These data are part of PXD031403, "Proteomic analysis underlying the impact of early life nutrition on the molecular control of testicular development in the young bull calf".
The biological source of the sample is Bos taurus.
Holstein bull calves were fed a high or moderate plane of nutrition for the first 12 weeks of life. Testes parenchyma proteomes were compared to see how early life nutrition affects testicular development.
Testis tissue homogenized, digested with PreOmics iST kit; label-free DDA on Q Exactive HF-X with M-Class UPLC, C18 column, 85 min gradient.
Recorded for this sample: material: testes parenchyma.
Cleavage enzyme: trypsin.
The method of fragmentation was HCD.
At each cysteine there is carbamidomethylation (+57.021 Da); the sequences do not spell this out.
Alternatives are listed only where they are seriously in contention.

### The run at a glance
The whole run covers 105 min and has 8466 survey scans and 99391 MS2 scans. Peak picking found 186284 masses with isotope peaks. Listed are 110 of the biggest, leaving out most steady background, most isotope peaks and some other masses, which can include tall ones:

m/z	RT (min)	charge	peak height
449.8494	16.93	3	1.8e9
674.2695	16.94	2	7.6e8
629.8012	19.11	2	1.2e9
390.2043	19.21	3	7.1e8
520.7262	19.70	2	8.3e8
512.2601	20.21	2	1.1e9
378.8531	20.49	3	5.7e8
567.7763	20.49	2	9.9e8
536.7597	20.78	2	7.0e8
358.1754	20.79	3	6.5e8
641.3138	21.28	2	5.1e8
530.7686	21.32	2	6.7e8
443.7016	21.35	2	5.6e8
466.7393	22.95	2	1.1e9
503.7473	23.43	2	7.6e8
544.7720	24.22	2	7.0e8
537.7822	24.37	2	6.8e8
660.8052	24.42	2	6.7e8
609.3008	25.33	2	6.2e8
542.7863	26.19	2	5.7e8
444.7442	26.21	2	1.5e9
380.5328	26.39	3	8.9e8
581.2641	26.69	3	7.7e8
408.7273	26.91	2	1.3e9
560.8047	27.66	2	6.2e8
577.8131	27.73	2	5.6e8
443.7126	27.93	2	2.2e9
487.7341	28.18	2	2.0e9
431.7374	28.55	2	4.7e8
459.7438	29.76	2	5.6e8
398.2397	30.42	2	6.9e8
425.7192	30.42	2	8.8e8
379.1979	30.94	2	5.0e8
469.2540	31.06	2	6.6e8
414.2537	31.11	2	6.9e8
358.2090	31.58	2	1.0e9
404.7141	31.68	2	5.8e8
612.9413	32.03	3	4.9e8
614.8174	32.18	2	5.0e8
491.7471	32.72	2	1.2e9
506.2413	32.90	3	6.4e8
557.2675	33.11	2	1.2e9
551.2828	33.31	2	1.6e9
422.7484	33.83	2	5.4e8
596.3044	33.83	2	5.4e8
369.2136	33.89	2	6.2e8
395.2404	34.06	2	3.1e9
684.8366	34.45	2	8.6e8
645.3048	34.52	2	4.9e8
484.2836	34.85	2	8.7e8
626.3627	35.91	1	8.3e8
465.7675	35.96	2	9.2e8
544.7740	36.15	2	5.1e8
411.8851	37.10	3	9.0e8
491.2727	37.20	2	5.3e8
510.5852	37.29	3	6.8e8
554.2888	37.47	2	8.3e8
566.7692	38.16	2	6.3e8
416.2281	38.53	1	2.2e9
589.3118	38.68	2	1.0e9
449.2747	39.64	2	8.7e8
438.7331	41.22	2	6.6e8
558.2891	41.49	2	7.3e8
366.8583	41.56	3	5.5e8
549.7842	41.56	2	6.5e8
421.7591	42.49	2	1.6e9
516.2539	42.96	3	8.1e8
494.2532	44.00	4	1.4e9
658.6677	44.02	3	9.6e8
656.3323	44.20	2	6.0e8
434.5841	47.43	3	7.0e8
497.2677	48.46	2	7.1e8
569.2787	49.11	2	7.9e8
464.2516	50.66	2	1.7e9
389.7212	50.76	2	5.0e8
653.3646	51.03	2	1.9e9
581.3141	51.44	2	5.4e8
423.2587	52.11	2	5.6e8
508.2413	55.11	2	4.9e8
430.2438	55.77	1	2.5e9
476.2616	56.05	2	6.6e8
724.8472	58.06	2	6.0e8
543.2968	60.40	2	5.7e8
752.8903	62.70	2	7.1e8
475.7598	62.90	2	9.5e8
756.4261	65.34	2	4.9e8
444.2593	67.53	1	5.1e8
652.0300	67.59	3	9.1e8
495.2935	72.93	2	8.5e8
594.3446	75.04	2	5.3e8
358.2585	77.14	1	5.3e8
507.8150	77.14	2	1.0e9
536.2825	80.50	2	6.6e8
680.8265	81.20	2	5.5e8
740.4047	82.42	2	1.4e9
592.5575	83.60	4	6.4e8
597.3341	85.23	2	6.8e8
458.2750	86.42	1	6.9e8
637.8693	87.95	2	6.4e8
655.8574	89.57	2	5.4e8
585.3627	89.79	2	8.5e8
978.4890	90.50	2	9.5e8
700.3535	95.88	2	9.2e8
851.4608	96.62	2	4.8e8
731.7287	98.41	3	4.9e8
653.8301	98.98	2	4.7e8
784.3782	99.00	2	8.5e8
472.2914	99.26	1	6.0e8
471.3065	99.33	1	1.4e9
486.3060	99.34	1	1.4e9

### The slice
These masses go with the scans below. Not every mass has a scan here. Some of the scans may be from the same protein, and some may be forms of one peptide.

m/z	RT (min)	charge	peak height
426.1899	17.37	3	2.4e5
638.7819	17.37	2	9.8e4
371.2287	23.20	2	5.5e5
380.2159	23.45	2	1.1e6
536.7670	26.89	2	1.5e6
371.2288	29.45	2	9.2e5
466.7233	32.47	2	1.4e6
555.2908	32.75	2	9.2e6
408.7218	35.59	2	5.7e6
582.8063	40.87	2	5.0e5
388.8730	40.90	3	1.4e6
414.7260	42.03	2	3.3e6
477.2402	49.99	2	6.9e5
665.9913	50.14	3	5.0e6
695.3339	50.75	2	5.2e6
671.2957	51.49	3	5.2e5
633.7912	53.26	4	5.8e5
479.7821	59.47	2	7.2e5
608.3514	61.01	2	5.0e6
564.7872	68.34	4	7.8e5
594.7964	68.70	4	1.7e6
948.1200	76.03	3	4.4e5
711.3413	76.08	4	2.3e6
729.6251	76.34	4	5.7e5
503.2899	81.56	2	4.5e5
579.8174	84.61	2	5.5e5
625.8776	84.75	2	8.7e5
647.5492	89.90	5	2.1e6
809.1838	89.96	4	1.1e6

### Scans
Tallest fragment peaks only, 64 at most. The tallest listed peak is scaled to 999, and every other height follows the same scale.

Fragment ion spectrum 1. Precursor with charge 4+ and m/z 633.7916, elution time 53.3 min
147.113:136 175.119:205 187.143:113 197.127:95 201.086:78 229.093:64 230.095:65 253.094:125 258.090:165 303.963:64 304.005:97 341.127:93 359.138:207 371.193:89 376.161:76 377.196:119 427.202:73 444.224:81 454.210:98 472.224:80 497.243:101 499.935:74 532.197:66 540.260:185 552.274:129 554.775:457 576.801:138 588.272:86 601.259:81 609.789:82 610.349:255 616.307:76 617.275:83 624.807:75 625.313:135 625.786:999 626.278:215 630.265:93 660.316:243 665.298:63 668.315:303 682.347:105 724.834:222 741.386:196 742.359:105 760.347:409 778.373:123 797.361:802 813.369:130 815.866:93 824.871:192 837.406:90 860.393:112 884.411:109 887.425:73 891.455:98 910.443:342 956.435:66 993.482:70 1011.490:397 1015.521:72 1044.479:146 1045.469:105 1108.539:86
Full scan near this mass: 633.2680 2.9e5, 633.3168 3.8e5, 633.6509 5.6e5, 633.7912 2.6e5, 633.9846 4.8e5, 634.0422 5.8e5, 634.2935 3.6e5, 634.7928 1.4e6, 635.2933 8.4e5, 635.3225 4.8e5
Sequence: CSHFPLAAEAETDSERQEEAVR
Assignment confidence: 0.90
Peak identities:
175.119: y1
552.274: y9²⁺
609.789: y10²⁺
660.316: y11²⁺
724.834: y12²⁺
760.347: y13²⁺
824.871: y14²⁺
860.393: y15²⁺
532.197: b4
813.369: b7
884.411: b8
601.259: b16³⁺
815.866: y14-H2O²⁺

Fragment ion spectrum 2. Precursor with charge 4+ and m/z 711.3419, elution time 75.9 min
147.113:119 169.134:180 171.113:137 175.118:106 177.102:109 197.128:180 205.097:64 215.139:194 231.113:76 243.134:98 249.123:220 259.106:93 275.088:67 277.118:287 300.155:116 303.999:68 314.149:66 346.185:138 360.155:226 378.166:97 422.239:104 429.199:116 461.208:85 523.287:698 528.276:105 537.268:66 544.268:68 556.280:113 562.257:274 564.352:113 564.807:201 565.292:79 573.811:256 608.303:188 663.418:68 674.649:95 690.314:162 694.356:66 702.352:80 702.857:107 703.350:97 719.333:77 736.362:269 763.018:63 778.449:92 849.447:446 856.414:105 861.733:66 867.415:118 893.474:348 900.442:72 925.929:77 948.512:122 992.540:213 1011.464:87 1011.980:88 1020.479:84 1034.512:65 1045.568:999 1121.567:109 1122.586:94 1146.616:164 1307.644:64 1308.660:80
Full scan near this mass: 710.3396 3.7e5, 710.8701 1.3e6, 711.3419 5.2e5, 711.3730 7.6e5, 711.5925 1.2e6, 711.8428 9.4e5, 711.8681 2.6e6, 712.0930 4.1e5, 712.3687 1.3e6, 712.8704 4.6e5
Sequence: ELEALGHELPGHLFHDDELQTDGNR
Assignment confidence: 0.90
Peak identities:
175.118: y1
346.185: y3
461.208: y4
231.113: y4²⁺
562.257: y5
690.314: y6
925.929: y16²⁺
763.018: y20³⁺
867.415: y23³⁺
243.134: b2
1020.479: b18²⁺
1011.464: b18-H2O²⁺
215.139: a2

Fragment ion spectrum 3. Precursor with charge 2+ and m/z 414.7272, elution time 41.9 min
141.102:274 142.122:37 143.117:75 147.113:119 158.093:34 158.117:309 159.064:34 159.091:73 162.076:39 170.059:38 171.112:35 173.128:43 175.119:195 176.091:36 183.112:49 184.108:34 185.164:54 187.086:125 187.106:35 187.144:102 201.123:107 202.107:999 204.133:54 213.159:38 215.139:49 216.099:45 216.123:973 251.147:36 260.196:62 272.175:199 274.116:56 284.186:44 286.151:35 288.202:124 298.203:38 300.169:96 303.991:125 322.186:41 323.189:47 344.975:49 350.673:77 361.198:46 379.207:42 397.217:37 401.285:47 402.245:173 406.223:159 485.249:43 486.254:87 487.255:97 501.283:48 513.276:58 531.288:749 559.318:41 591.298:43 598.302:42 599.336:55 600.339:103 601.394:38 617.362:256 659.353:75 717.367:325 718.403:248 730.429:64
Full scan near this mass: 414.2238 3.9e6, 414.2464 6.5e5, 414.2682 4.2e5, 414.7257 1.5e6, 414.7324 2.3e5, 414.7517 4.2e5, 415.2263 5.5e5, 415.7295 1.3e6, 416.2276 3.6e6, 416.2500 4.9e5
Sequence: no peptide assigned

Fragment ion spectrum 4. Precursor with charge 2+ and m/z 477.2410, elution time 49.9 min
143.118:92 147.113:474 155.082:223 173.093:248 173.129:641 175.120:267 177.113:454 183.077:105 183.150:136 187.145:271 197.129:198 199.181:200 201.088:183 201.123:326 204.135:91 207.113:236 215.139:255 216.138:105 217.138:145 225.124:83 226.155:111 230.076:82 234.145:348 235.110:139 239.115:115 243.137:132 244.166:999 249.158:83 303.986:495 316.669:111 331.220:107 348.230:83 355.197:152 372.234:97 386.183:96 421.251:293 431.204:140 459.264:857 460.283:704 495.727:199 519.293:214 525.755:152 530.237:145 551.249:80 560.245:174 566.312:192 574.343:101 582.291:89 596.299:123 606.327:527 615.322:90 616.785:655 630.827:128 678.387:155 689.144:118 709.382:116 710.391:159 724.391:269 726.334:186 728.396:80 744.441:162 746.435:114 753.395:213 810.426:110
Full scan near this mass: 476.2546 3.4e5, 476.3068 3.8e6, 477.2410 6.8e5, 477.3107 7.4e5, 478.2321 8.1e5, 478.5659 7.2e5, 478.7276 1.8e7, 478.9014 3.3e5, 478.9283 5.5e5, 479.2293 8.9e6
Sequence: EAFSFQPK
Assignment confidence: 0.99
Peak identities:
147.113: y1
244.166: y2
519.293: y4
606.327: y5
753.395: y6
201.088: b2
226.155: y2-H2O
355.197: y3-NH3
183.077: b2-H2O
173.093: a2

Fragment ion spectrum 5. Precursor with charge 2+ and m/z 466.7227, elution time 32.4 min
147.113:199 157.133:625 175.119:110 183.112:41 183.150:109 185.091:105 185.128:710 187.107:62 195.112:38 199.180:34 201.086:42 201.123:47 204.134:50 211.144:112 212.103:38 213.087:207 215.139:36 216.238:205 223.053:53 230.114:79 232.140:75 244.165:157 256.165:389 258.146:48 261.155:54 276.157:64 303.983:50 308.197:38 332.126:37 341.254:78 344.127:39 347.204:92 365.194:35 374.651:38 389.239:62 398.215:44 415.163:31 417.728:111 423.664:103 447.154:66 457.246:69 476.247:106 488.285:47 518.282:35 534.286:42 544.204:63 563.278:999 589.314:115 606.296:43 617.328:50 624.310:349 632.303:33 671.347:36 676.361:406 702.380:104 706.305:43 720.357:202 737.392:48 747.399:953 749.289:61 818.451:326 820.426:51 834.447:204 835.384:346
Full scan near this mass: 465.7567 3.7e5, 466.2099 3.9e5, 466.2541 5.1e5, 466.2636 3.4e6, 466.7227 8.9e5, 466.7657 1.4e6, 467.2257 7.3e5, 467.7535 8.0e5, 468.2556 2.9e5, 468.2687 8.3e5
Sequence: PDMAEIEK
Assignment confidence: 0.99
Peak identities:
147.113: y1
276.157: y2
389.239: y3
518.282: y4
589.314: y5
720.357: y6
835.384: y7
213.087: b2
344.127: b3
415.163: b4
544.204: b5
258.146: y2-H2O
185.091: a2

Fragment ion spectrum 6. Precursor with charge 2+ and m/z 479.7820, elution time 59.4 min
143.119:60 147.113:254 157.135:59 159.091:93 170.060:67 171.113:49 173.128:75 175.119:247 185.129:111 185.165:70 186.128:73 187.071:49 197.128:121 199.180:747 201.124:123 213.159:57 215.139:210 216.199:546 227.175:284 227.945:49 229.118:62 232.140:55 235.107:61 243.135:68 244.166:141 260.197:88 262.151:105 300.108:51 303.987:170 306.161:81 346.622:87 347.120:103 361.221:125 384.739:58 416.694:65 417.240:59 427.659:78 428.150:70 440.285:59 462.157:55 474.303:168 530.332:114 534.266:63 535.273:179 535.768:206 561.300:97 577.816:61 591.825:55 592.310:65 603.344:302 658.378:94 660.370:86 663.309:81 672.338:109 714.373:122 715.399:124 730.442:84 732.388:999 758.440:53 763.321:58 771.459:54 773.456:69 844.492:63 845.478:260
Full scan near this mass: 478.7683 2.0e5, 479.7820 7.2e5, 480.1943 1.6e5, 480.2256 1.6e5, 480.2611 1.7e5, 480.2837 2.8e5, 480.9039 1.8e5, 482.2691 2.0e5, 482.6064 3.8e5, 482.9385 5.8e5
Sequence: LLEELVSR
Assignment confidence: 0.99
Peak identities:
175.119: y1
262.151: y2
361.221: y3
474.303: y4
603.344: y5
732.388: y6
845.478: y7
227.175: b2
714.373: y6-H2O
199.180: a2
Another precursor seems to contribute: IALVITDGR, charge 2, m/z 479.29; its peaks: b2 185.129, y2 232.140, y5 561.300, y6 660.370, y7 773.456, y8 844.492

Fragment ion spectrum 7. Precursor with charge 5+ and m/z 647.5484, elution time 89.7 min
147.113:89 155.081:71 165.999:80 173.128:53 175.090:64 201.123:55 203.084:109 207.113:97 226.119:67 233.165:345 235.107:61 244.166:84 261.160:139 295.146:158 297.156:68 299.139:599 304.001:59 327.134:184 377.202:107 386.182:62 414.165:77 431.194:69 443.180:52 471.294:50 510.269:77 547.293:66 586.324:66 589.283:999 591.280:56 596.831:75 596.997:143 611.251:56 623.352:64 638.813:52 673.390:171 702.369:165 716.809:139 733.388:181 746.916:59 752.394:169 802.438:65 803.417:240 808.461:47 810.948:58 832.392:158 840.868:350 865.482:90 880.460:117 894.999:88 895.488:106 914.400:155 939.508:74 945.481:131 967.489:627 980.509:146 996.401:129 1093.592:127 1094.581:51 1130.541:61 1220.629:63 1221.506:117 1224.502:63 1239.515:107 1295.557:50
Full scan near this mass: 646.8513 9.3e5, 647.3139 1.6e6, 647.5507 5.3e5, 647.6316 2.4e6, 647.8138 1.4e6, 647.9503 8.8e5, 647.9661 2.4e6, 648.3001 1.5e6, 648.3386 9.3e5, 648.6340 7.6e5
Sequence: FSPEEHPVLALPGAPAQFPVLEEHRPLQK
Assignment confidence: 0.90
Peak identities:
147.113: y1
673.390: y11²⁺
746.916: y12²⁺
810.948: y13²⁺
894.999: y15²⁺
596.997: y15³⁺
235.107: b2
1220.629: b11
510.269: y8-NH3²⁺
802.438: y13-NH3²⁺
207.113: a2
Another precursor seems to contribute: YYSFFDLNPK, charge 2, m/z 647.31; its peaks: y2 244.166, b2 327.134, b3 414.165, y4 471.294, y5 586.324, y6 733.388, y7 880.460, y8 967.489

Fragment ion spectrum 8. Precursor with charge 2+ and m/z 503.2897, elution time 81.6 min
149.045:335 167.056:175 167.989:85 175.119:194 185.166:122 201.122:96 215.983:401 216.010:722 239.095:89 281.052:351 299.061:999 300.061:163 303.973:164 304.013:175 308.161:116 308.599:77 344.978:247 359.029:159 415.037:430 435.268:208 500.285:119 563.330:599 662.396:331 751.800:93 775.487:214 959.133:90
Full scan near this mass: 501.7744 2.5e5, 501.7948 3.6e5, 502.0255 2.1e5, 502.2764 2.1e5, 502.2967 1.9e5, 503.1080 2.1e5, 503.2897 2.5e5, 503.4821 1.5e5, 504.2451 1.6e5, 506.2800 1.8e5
Sequence: ETLVQFLR
Assignment confidence: 0.99
Peak identities:
175.119: y1
435.268: y3
563.330: y4
662.396: y5
775.487: y6

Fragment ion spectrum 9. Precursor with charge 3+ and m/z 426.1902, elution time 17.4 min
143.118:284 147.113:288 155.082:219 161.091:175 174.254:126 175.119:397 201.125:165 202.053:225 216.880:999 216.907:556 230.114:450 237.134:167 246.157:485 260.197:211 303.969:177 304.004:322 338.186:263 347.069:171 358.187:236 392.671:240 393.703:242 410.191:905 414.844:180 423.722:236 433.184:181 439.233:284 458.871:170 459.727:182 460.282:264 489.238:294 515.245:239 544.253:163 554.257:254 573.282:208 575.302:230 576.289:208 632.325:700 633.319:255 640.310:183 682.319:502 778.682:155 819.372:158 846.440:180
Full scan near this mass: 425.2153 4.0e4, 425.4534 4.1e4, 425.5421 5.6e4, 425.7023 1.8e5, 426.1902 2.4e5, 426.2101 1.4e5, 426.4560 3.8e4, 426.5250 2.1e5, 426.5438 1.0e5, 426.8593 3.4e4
Sequence: NDEVHQDTYR
Assignment confidence: 0.99
Peak identities:
175.119: y1
338.186: y2
439.233: y3
554.257: y4
682.319: y5
819.372: y6
410.191: y6²⁺
459.727: y7²⁺
515.245: y8-H2O²⁺

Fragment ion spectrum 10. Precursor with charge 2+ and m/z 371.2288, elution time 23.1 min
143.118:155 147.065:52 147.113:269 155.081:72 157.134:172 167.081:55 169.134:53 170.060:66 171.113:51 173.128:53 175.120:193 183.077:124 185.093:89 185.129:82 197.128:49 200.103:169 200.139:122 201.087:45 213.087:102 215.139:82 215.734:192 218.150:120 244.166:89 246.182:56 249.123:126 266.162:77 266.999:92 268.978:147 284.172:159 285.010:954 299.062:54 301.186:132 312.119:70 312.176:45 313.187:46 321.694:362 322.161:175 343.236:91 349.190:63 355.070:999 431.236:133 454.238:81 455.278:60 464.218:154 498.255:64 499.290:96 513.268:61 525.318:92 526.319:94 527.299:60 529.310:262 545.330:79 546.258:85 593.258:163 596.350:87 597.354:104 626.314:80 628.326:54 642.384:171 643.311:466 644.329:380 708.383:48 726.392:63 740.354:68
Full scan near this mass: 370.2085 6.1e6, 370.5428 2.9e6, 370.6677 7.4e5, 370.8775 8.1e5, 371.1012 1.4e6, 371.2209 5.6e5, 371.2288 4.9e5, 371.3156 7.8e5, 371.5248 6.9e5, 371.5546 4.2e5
Sequence: VPTTPVK
Assignment confidence: 0.90
Peak identities:
147.113: y1
246.182: y2
343.236: y3
545.330: y5
642.384: y6
321.694: y6²⁺
197.128: b2
169.134: a2
Another precursor seems to contribute: LAQAEAAGLHK, charge 3, m/z 370.21; its peaks: b2 185.129, y2 284.172, b3 313.187, b5 513.268, y5 525.318, y6 596.350

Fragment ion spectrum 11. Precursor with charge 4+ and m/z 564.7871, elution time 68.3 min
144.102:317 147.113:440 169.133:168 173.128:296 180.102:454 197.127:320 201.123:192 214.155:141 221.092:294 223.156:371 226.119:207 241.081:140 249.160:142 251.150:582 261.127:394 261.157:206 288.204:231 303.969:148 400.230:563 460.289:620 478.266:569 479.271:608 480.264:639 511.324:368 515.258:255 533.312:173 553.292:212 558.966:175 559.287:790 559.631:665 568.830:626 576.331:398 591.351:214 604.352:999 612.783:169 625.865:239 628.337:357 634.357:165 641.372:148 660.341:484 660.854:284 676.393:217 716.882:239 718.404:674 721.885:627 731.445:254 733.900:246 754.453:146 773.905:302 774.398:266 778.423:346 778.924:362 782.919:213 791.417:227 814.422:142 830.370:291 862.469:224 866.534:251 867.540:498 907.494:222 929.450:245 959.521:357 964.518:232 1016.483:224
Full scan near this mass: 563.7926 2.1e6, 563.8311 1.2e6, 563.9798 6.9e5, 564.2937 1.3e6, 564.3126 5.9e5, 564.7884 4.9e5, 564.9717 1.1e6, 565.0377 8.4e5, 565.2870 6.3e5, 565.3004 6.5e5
Sequence: QISQM(+15.99)ADDTVAELDRHLAVK
Assignment confidence: 0.90
Peak identities:
147.113: y1
576.331: y10²⁺
625.865: y11²⁺
676.393: y12²⁺
733.900: y13²⁺
791.417: y14²⁺
214.155: a2

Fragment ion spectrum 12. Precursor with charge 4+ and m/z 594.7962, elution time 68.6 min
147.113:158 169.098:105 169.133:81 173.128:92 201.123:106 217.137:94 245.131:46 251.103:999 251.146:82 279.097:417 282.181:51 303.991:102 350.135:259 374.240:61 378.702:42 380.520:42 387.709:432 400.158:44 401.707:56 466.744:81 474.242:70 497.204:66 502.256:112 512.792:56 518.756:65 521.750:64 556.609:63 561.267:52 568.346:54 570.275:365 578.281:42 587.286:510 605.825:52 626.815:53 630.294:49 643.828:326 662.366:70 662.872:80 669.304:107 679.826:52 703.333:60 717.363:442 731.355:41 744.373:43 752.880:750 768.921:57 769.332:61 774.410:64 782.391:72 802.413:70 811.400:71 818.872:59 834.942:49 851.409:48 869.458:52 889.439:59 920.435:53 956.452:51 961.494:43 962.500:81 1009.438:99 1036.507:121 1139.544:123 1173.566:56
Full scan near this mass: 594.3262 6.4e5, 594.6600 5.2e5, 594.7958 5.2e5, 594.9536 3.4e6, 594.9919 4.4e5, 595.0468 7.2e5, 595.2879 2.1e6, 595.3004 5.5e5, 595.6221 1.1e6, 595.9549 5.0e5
Sequence: AHSLMELSSPALPSGSPHLDSSR
Assignment confidence: 0.90
Peak identities:
811.400: y7
521.750: y10²⁺
1139.544: y11
570.275: y11²⁺
380.520: y11³⁺
626.815: y12²⁺
474.242: y14³⁺
669.304: b6
782.391: b7
956.452: b9
561.267: y11-H2O²⁺
851.409: b8-H2O
Another precursor seems to contribute: DYAFIHFDERDGAVK, charge 3, m/z 594.95; its peaks: y1 147.113, b2 279.097, b3 350.135, y4 374.240, b4 497.204, y7 774.410, y8 889.439, b8 1009.438, y9 1036.507, y10 1173.566

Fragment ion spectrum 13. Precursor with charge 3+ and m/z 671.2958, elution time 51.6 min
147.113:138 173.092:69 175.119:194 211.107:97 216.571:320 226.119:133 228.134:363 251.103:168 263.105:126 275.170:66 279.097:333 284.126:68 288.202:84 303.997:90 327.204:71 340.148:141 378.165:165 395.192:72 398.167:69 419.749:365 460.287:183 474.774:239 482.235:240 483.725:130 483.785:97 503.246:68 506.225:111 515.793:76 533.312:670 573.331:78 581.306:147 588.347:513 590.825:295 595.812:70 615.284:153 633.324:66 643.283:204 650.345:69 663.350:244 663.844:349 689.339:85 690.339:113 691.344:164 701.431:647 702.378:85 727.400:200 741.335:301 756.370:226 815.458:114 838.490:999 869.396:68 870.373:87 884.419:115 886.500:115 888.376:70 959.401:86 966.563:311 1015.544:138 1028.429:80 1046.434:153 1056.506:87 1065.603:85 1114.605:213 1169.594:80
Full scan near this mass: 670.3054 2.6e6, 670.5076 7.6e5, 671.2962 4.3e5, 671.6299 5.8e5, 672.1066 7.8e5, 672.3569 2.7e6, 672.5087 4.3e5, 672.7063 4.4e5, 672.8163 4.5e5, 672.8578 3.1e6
Sequence: DGTAGAHFMASPQCVGYSR
Assignment confidence: 0.90
Peak identities:
175.119: y1
482.235: y4
581.306: y5
741.335: y6
869.396: y7
483.725: y8²⁺
888.376: b9
959.401: b10
1046.434: b11
1028.429: b11-H2O
Another precursor seems to contribute: VQVEAIEGGALQK, charge 2, m/z 671.37; its peaks: y1 147.113, b2 228.134, y2 275.170, b3 327.204, y7 702.378, y8 815.458, y9 886.500, y10 1015.544, y11 1114.605

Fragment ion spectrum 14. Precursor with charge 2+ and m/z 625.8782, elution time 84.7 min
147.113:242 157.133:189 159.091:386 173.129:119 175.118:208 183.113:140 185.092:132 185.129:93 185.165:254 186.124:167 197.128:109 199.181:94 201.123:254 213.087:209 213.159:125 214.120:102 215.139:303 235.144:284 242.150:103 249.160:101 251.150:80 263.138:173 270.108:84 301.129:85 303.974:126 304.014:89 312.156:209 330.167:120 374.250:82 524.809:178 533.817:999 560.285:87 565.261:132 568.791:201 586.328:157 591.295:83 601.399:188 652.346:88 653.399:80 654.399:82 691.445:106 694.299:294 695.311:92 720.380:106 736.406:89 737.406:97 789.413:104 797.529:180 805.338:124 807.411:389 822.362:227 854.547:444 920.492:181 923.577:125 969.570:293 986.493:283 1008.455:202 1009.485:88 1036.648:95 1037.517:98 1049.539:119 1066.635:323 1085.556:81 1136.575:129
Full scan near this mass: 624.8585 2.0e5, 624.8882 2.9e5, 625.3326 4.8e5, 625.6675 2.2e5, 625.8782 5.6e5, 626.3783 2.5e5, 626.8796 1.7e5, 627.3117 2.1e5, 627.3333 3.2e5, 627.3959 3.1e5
Sequence: ALPDGPVTIVLR
Assignment confidence: 0.99
Peak identities:
175.118: y1
601.399: y5
797.529: y7
854.547: y8
969.570: y9
1066.635: y10
533.817: y10²⁺
185.129: b2
524.809: y10-H2O²⁺
157.133: a2
270.108: internal-PDG

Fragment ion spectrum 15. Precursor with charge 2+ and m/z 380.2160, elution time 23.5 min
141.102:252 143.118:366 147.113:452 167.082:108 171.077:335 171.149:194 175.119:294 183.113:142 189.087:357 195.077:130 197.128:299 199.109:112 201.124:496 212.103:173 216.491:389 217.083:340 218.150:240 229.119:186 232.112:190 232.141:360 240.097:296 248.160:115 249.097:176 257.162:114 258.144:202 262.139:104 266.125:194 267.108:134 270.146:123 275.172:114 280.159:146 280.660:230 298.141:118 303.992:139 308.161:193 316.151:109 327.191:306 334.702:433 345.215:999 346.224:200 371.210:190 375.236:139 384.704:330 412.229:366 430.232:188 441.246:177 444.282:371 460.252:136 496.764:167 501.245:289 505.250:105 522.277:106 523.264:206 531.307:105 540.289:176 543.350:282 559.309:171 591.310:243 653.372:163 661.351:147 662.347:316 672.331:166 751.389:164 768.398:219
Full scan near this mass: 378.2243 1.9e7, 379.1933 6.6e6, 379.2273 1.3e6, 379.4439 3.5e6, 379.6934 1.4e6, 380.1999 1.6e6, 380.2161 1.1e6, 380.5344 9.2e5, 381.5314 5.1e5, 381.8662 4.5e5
Sequence: LSDVPTK
Assignment confidence: 0.95
Peak identities:
147.113: y1
248.160: y2
345.215: y3
444.282: y4
559.309: y5
280.159: y5²⁺
201.124: b2
316.151: b3
183.113: b2-H2O
298.141: b3-H2O
371.210: prec-H2O²⁺

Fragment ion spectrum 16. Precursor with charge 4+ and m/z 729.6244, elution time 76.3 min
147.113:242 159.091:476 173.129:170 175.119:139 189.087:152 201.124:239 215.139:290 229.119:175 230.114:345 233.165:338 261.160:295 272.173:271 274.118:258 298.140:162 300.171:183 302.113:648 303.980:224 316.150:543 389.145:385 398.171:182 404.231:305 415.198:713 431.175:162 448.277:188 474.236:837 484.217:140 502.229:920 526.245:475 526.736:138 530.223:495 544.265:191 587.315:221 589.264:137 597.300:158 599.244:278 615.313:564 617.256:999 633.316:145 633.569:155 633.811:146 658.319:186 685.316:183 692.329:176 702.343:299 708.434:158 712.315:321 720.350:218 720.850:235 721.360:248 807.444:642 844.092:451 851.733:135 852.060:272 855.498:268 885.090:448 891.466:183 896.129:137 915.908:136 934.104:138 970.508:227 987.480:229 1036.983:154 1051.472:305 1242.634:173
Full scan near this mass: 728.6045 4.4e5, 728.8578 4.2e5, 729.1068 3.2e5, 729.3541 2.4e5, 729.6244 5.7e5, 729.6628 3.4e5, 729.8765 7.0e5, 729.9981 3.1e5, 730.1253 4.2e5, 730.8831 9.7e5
Sequence: TQPLQHHNLLVCSVNGFYPGHIEVR
Assignment confidence: 0.60
Other contenders: other, 0.40
Peak identities:
175.119: y1
807.444: y7
404.231: y7²⁺
970.508: y8
896.129: y23³⁺
230.114: b2
721.360: b12²⁺

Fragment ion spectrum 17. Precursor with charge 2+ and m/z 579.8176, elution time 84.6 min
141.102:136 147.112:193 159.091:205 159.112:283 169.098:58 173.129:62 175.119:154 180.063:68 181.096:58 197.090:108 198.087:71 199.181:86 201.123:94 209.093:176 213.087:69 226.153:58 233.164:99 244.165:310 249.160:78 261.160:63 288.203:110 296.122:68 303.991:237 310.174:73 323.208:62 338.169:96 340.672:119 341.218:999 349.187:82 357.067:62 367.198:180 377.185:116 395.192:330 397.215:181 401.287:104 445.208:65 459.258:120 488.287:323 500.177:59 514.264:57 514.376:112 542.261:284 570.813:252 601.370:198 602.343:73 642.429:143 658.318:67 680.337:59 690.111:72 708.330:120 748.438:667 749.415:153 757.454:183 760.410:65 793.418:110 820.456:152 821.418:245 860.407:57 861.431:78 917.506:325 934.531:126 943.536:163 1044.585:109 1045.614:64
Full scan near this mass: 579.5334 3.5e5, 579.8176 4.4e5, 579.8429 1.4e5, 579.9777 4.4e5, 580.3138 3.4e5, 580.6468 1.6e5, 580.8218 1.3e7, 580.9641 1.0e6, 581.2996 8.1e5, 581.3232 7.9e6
Sequence: QSWDQLLLR
Assignment confidence: 0.99
Peak identities:
175.119: y1
288.203: y2
401.287: y3
514.376: y4
642.429: y5
757.454: y6
943.536: y7
198.087: b2-H2O
500.177: b4-NH3
570.813: prec-H2O²⁺
159.091: immonium W

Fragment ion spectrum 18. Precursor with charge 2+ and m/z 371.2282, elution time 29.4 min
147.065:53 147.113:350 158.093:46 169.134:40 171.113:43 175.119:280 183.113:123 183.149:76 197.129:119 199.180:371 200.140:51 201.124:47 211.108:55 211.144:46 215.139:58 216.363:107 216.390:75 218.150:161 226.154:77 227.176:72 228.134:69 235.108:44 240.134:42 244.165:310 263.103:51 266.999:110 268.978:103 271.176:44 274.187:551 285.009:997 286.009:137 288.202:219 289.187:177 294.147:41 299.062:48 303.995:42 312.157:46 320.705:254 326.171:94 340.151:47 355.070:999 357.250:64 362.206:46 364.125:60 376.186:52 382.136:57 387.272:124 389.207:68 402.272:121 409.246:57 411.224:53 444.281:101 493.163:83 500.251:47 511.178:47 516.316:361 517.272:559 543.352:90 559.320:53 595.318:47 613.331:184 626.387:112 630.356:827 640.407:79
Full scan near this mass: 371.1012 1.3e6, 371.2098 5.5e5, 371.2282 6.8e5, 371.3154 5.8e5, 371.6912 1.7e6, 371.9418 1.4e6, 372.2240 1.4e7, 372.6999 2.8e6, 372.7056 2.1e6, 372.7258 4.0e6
Sequence: TPVSLPK
Assignment confidence: 0.85
Other contenders: other, 0.15
Peak identities:
147.113: y1
244.165: y2
357.250: y3
444.281: y4
543.352: y5
640.407: y6
320.705: y6²⁺
226.154: y2-H2O
171.113: a2

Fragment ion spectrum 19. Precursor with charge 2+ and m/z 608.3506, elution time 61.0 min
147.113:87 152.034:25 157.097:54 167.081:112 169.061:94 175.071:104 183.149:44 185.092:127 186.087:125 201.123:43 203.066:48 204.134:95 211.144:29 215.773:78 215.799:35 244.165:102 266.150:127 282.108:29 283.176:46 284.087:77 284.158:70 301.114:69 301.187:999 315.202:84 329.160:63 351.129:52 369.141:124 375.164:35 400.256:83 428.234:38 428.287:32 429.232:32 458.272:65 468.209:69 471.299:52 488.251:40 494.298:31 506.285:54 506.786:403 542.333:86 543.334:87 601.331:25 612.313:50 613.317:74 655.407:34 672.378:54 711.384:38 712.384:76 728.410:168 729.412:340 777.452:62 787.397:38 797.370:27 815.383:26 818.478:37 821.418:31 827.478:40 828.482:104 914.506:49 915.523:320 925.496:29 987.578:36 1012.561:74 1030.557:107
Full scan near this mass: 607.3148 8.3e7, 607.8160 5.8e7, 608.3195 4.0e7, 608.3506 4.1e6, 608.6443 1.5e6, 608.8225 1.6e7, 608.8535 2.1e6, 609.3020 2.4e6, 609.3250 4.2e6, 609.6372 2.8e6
Sequence: VEPIVTVYPAK
Assignment confidence: 0.90
Peak identities:
147.113: y1
315.202: y3
777.452: y7
987.578: y9
494.298: y9²⁺
201.123: a2
Another precursor seems to contribute: DSPSVWAAVPGK, charge 2, m/z 607.31; its peaks: b2 203.066, y2 204.134, y3 301.187, y4 400.256, y6 542.333, y7 728.410, y8 827.478, y9 914.506

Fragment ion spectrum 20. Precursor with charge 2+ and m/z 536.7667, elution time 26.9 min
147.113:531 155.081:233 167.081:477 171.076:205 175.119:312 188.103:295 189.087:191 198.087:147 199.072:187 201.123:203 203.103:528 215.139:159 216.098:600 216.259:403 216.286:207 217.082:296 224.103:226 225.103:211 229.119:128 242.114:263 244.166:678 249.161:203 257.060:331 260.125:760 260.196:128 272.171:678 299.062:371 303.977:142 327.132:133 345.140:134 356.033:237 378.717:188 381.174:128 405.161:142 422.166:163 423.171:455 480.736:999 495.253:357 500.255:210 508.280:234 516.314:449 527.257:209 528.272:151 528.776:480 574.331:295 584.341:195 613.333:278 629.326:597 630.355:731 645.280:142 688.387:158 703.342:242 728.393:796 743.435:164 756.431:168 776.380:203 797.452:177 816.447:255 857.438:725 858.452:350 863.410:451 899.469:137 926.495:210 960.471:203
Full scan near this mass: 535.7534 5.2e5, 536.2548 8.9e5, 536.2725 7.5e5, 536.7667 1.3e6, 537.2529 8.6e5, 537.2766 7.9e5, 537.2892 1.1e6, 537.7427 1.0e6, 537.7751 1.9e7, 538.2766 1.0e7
Sequence: NTEVEVEPR
Assignment confidence: 0.99
Peak identities:
175.119: y1
272.171: y2
629.326: y5
728.393: y6
857.438: y7
216.098: b2
345.140: b3
198.087: b2-H2O
199.072: b2-NH3
327.132: b3-H2O
188.103: a2

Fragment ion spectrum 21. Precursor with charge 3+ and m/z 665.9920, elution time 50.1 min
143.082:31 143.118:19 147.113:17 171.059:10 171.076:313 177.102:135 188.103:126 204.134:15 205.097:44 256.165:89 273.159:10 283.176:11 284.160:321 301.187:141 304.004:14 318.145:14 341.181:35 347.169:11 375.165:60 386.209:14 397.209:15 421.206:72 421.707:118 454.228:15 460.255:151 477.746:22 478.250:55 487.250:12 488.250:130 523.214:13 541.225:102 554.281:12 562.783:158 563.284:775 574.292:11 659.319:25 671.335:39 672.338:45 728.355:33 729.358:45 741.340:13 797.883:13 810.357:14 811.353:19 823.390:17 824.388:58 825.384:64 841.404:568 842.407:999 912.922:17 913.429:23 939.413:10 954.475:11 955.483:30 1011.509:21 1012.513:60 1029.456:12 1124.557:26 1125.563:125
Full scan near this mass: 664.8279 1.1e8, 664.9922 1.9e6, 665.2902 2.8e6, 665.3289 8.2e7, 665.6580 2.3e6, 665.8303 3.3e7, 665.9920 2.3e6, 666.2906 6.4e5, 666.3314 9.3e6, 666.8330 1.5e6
Sequence: AVTELGRQDAEYWNSQK with an M+1 precursor
Assignment confidence: 0.65
Other contenders: other, 0.35
Peak identities:
147.113: y1
825.384: y6
741.340: y12²⁺
797.883: y13²⁺
912.922: y15²⁺
143.118: a2
913.429: y15²⁺ isotope

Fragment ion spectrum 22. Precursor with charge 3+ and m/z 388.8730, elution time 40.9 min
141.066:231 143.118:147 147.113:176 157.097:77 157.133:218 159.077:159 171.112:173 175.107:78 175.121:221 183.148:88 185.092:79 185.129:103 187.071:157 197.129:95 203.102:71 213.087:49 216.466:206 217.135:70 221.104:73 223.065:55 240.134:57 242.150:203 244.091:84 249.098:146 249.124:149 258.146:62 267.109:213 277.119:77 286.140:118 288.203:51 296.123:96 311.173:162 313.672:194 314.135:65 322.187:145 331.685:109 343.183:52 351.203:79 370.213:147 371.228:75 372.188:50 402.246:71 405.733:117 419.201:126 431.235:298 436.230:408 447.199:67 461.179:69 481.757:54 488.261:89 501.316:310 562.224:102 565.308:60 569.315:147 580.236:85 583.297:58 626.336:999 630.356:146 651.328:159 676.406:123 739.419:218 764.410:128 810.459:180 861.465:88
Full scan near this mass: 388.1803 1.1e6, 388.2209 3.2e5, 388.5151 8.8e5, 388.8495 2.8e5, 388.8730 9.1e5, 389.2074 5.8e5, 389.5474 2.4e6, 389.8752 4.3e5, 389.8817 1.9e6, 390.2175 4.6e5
Sequence: TTTPLYHGFK
Assignment confidence: 0.99
Peak identities:
147.113: y1
351.203: y3
488.261: y4
651.328: y5
764.410: y6
861.465: y7
431.235: y7²⁺
481.757: y8²⁺
203.102: b2
185.092: b2-H2O
286.140: b3-H2O
175.107: a2

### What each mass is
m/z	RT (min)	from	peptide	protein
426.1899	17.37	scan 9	NDEVHQDTYR	TBC1D22A
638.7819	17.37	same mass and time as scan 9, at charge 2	NDEVHQDTYR	TBC1D22A
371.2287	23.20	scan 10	VPTTPVK	TBC1D22A
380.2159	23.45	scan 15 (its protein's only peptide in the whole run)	LSDVPTK	CPSF2 (rests on one peptide)
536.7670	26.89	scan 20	NTEVEVEPR	DSN1
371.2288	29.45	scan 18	TPVSLPK	-
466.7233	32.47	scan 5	PDMAEIEK	TMSB4
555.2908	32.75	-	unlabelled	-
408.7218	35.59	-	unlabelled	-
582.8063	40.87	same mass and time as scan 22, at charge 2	TTTPLYHGFK	UBR4
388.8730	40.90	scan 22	TTTPLYHGFK	UBR4
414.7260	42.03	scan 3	unlabelled	-
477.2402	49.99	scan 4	EAFSFQPK	RPS6KB2
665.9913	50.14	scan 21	AVTELGRQDAEYWNSQK with an M+1 precursor (uncertain)	a variant or close relative of DR-beta chain (Q30263), if the peptide is right
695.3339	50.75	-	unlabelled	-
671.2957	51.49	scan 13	DGTAGAHFMASPQCVGYSR	POFUT1
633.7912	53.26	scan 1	CSHFPLAAEAETDSERQEEAVR	BID
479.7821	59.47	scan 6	LLEELVSR	TBC1D22A
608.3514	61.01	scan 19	VEPIVTVYPAK	a variant or close relative of DR-beta chain (Q30263)
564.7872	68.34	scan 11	QISQM(+15.99)ADDTVAELDRHLAVK	MRRF
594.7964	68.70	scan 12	AHSLMELSSPALPSGSPHLDSSR	STIM1
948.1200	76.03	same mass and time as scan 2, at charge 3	ELEALGHELPGHLFHDDELQTDGNR	BID
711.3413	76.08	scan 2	ELEALGHELPGHLFHDDELQTDGNR	BID
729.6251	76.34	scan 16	TQPLQHHNLLVCSVNGFYPGHIEVR (uncertain)	DR-beta chain (Q30263), if the peptide is right
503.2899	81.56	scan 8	ETLVQFLR	UBR4
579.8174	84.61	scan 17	QSWDQLLLR	DSN1
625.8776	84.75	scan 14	ALPDGPVTIVLR	IL16
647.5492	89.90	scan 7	FSPEEHPVLALPGAPAQFPVLEEHRPLQK	POFUT1
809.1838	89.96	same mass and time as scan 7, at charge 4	FSPEEHPVLALPGAPAQFPVLEEHRPLQK	POFUT1

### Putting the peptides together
- Scans 1 and 2: 2 peptides of BH3-interacting domain death agonist (BID, F6QP63). These scans cover residues 68-114 of its 225 residues.
- Scans 6, 9 and 10: 3 peptides of TBC1 domain family member 22A (TBC1D22A, A0A3Q1M7I1). These scans cover residues 39-45, 258-267 and 380-387 of its 567 residues.
- Scans 7 and 13: 2 peptides of GDP-fucose protein O-fucosyltransferase 1 (POFUT1, A0A3Q1MQ73). These scans cover residues 185-213 and 269-287 of its 403 residues.
- Scans 8 and 22: 2 peptides of Ubiquitin protein ligase E3 component n-recognin 4 (UBR4, A0AAA9TU63). These scans cover residues 970-979 and 3471-3478 of its 5248 residues.
- Scans 17 and 20: 2 peptides of DSN1 component of MIS12 kinetochore complex (DSN1, A6QQ81). These scans cover residues 222-230 and 248-256 of its 353 residues.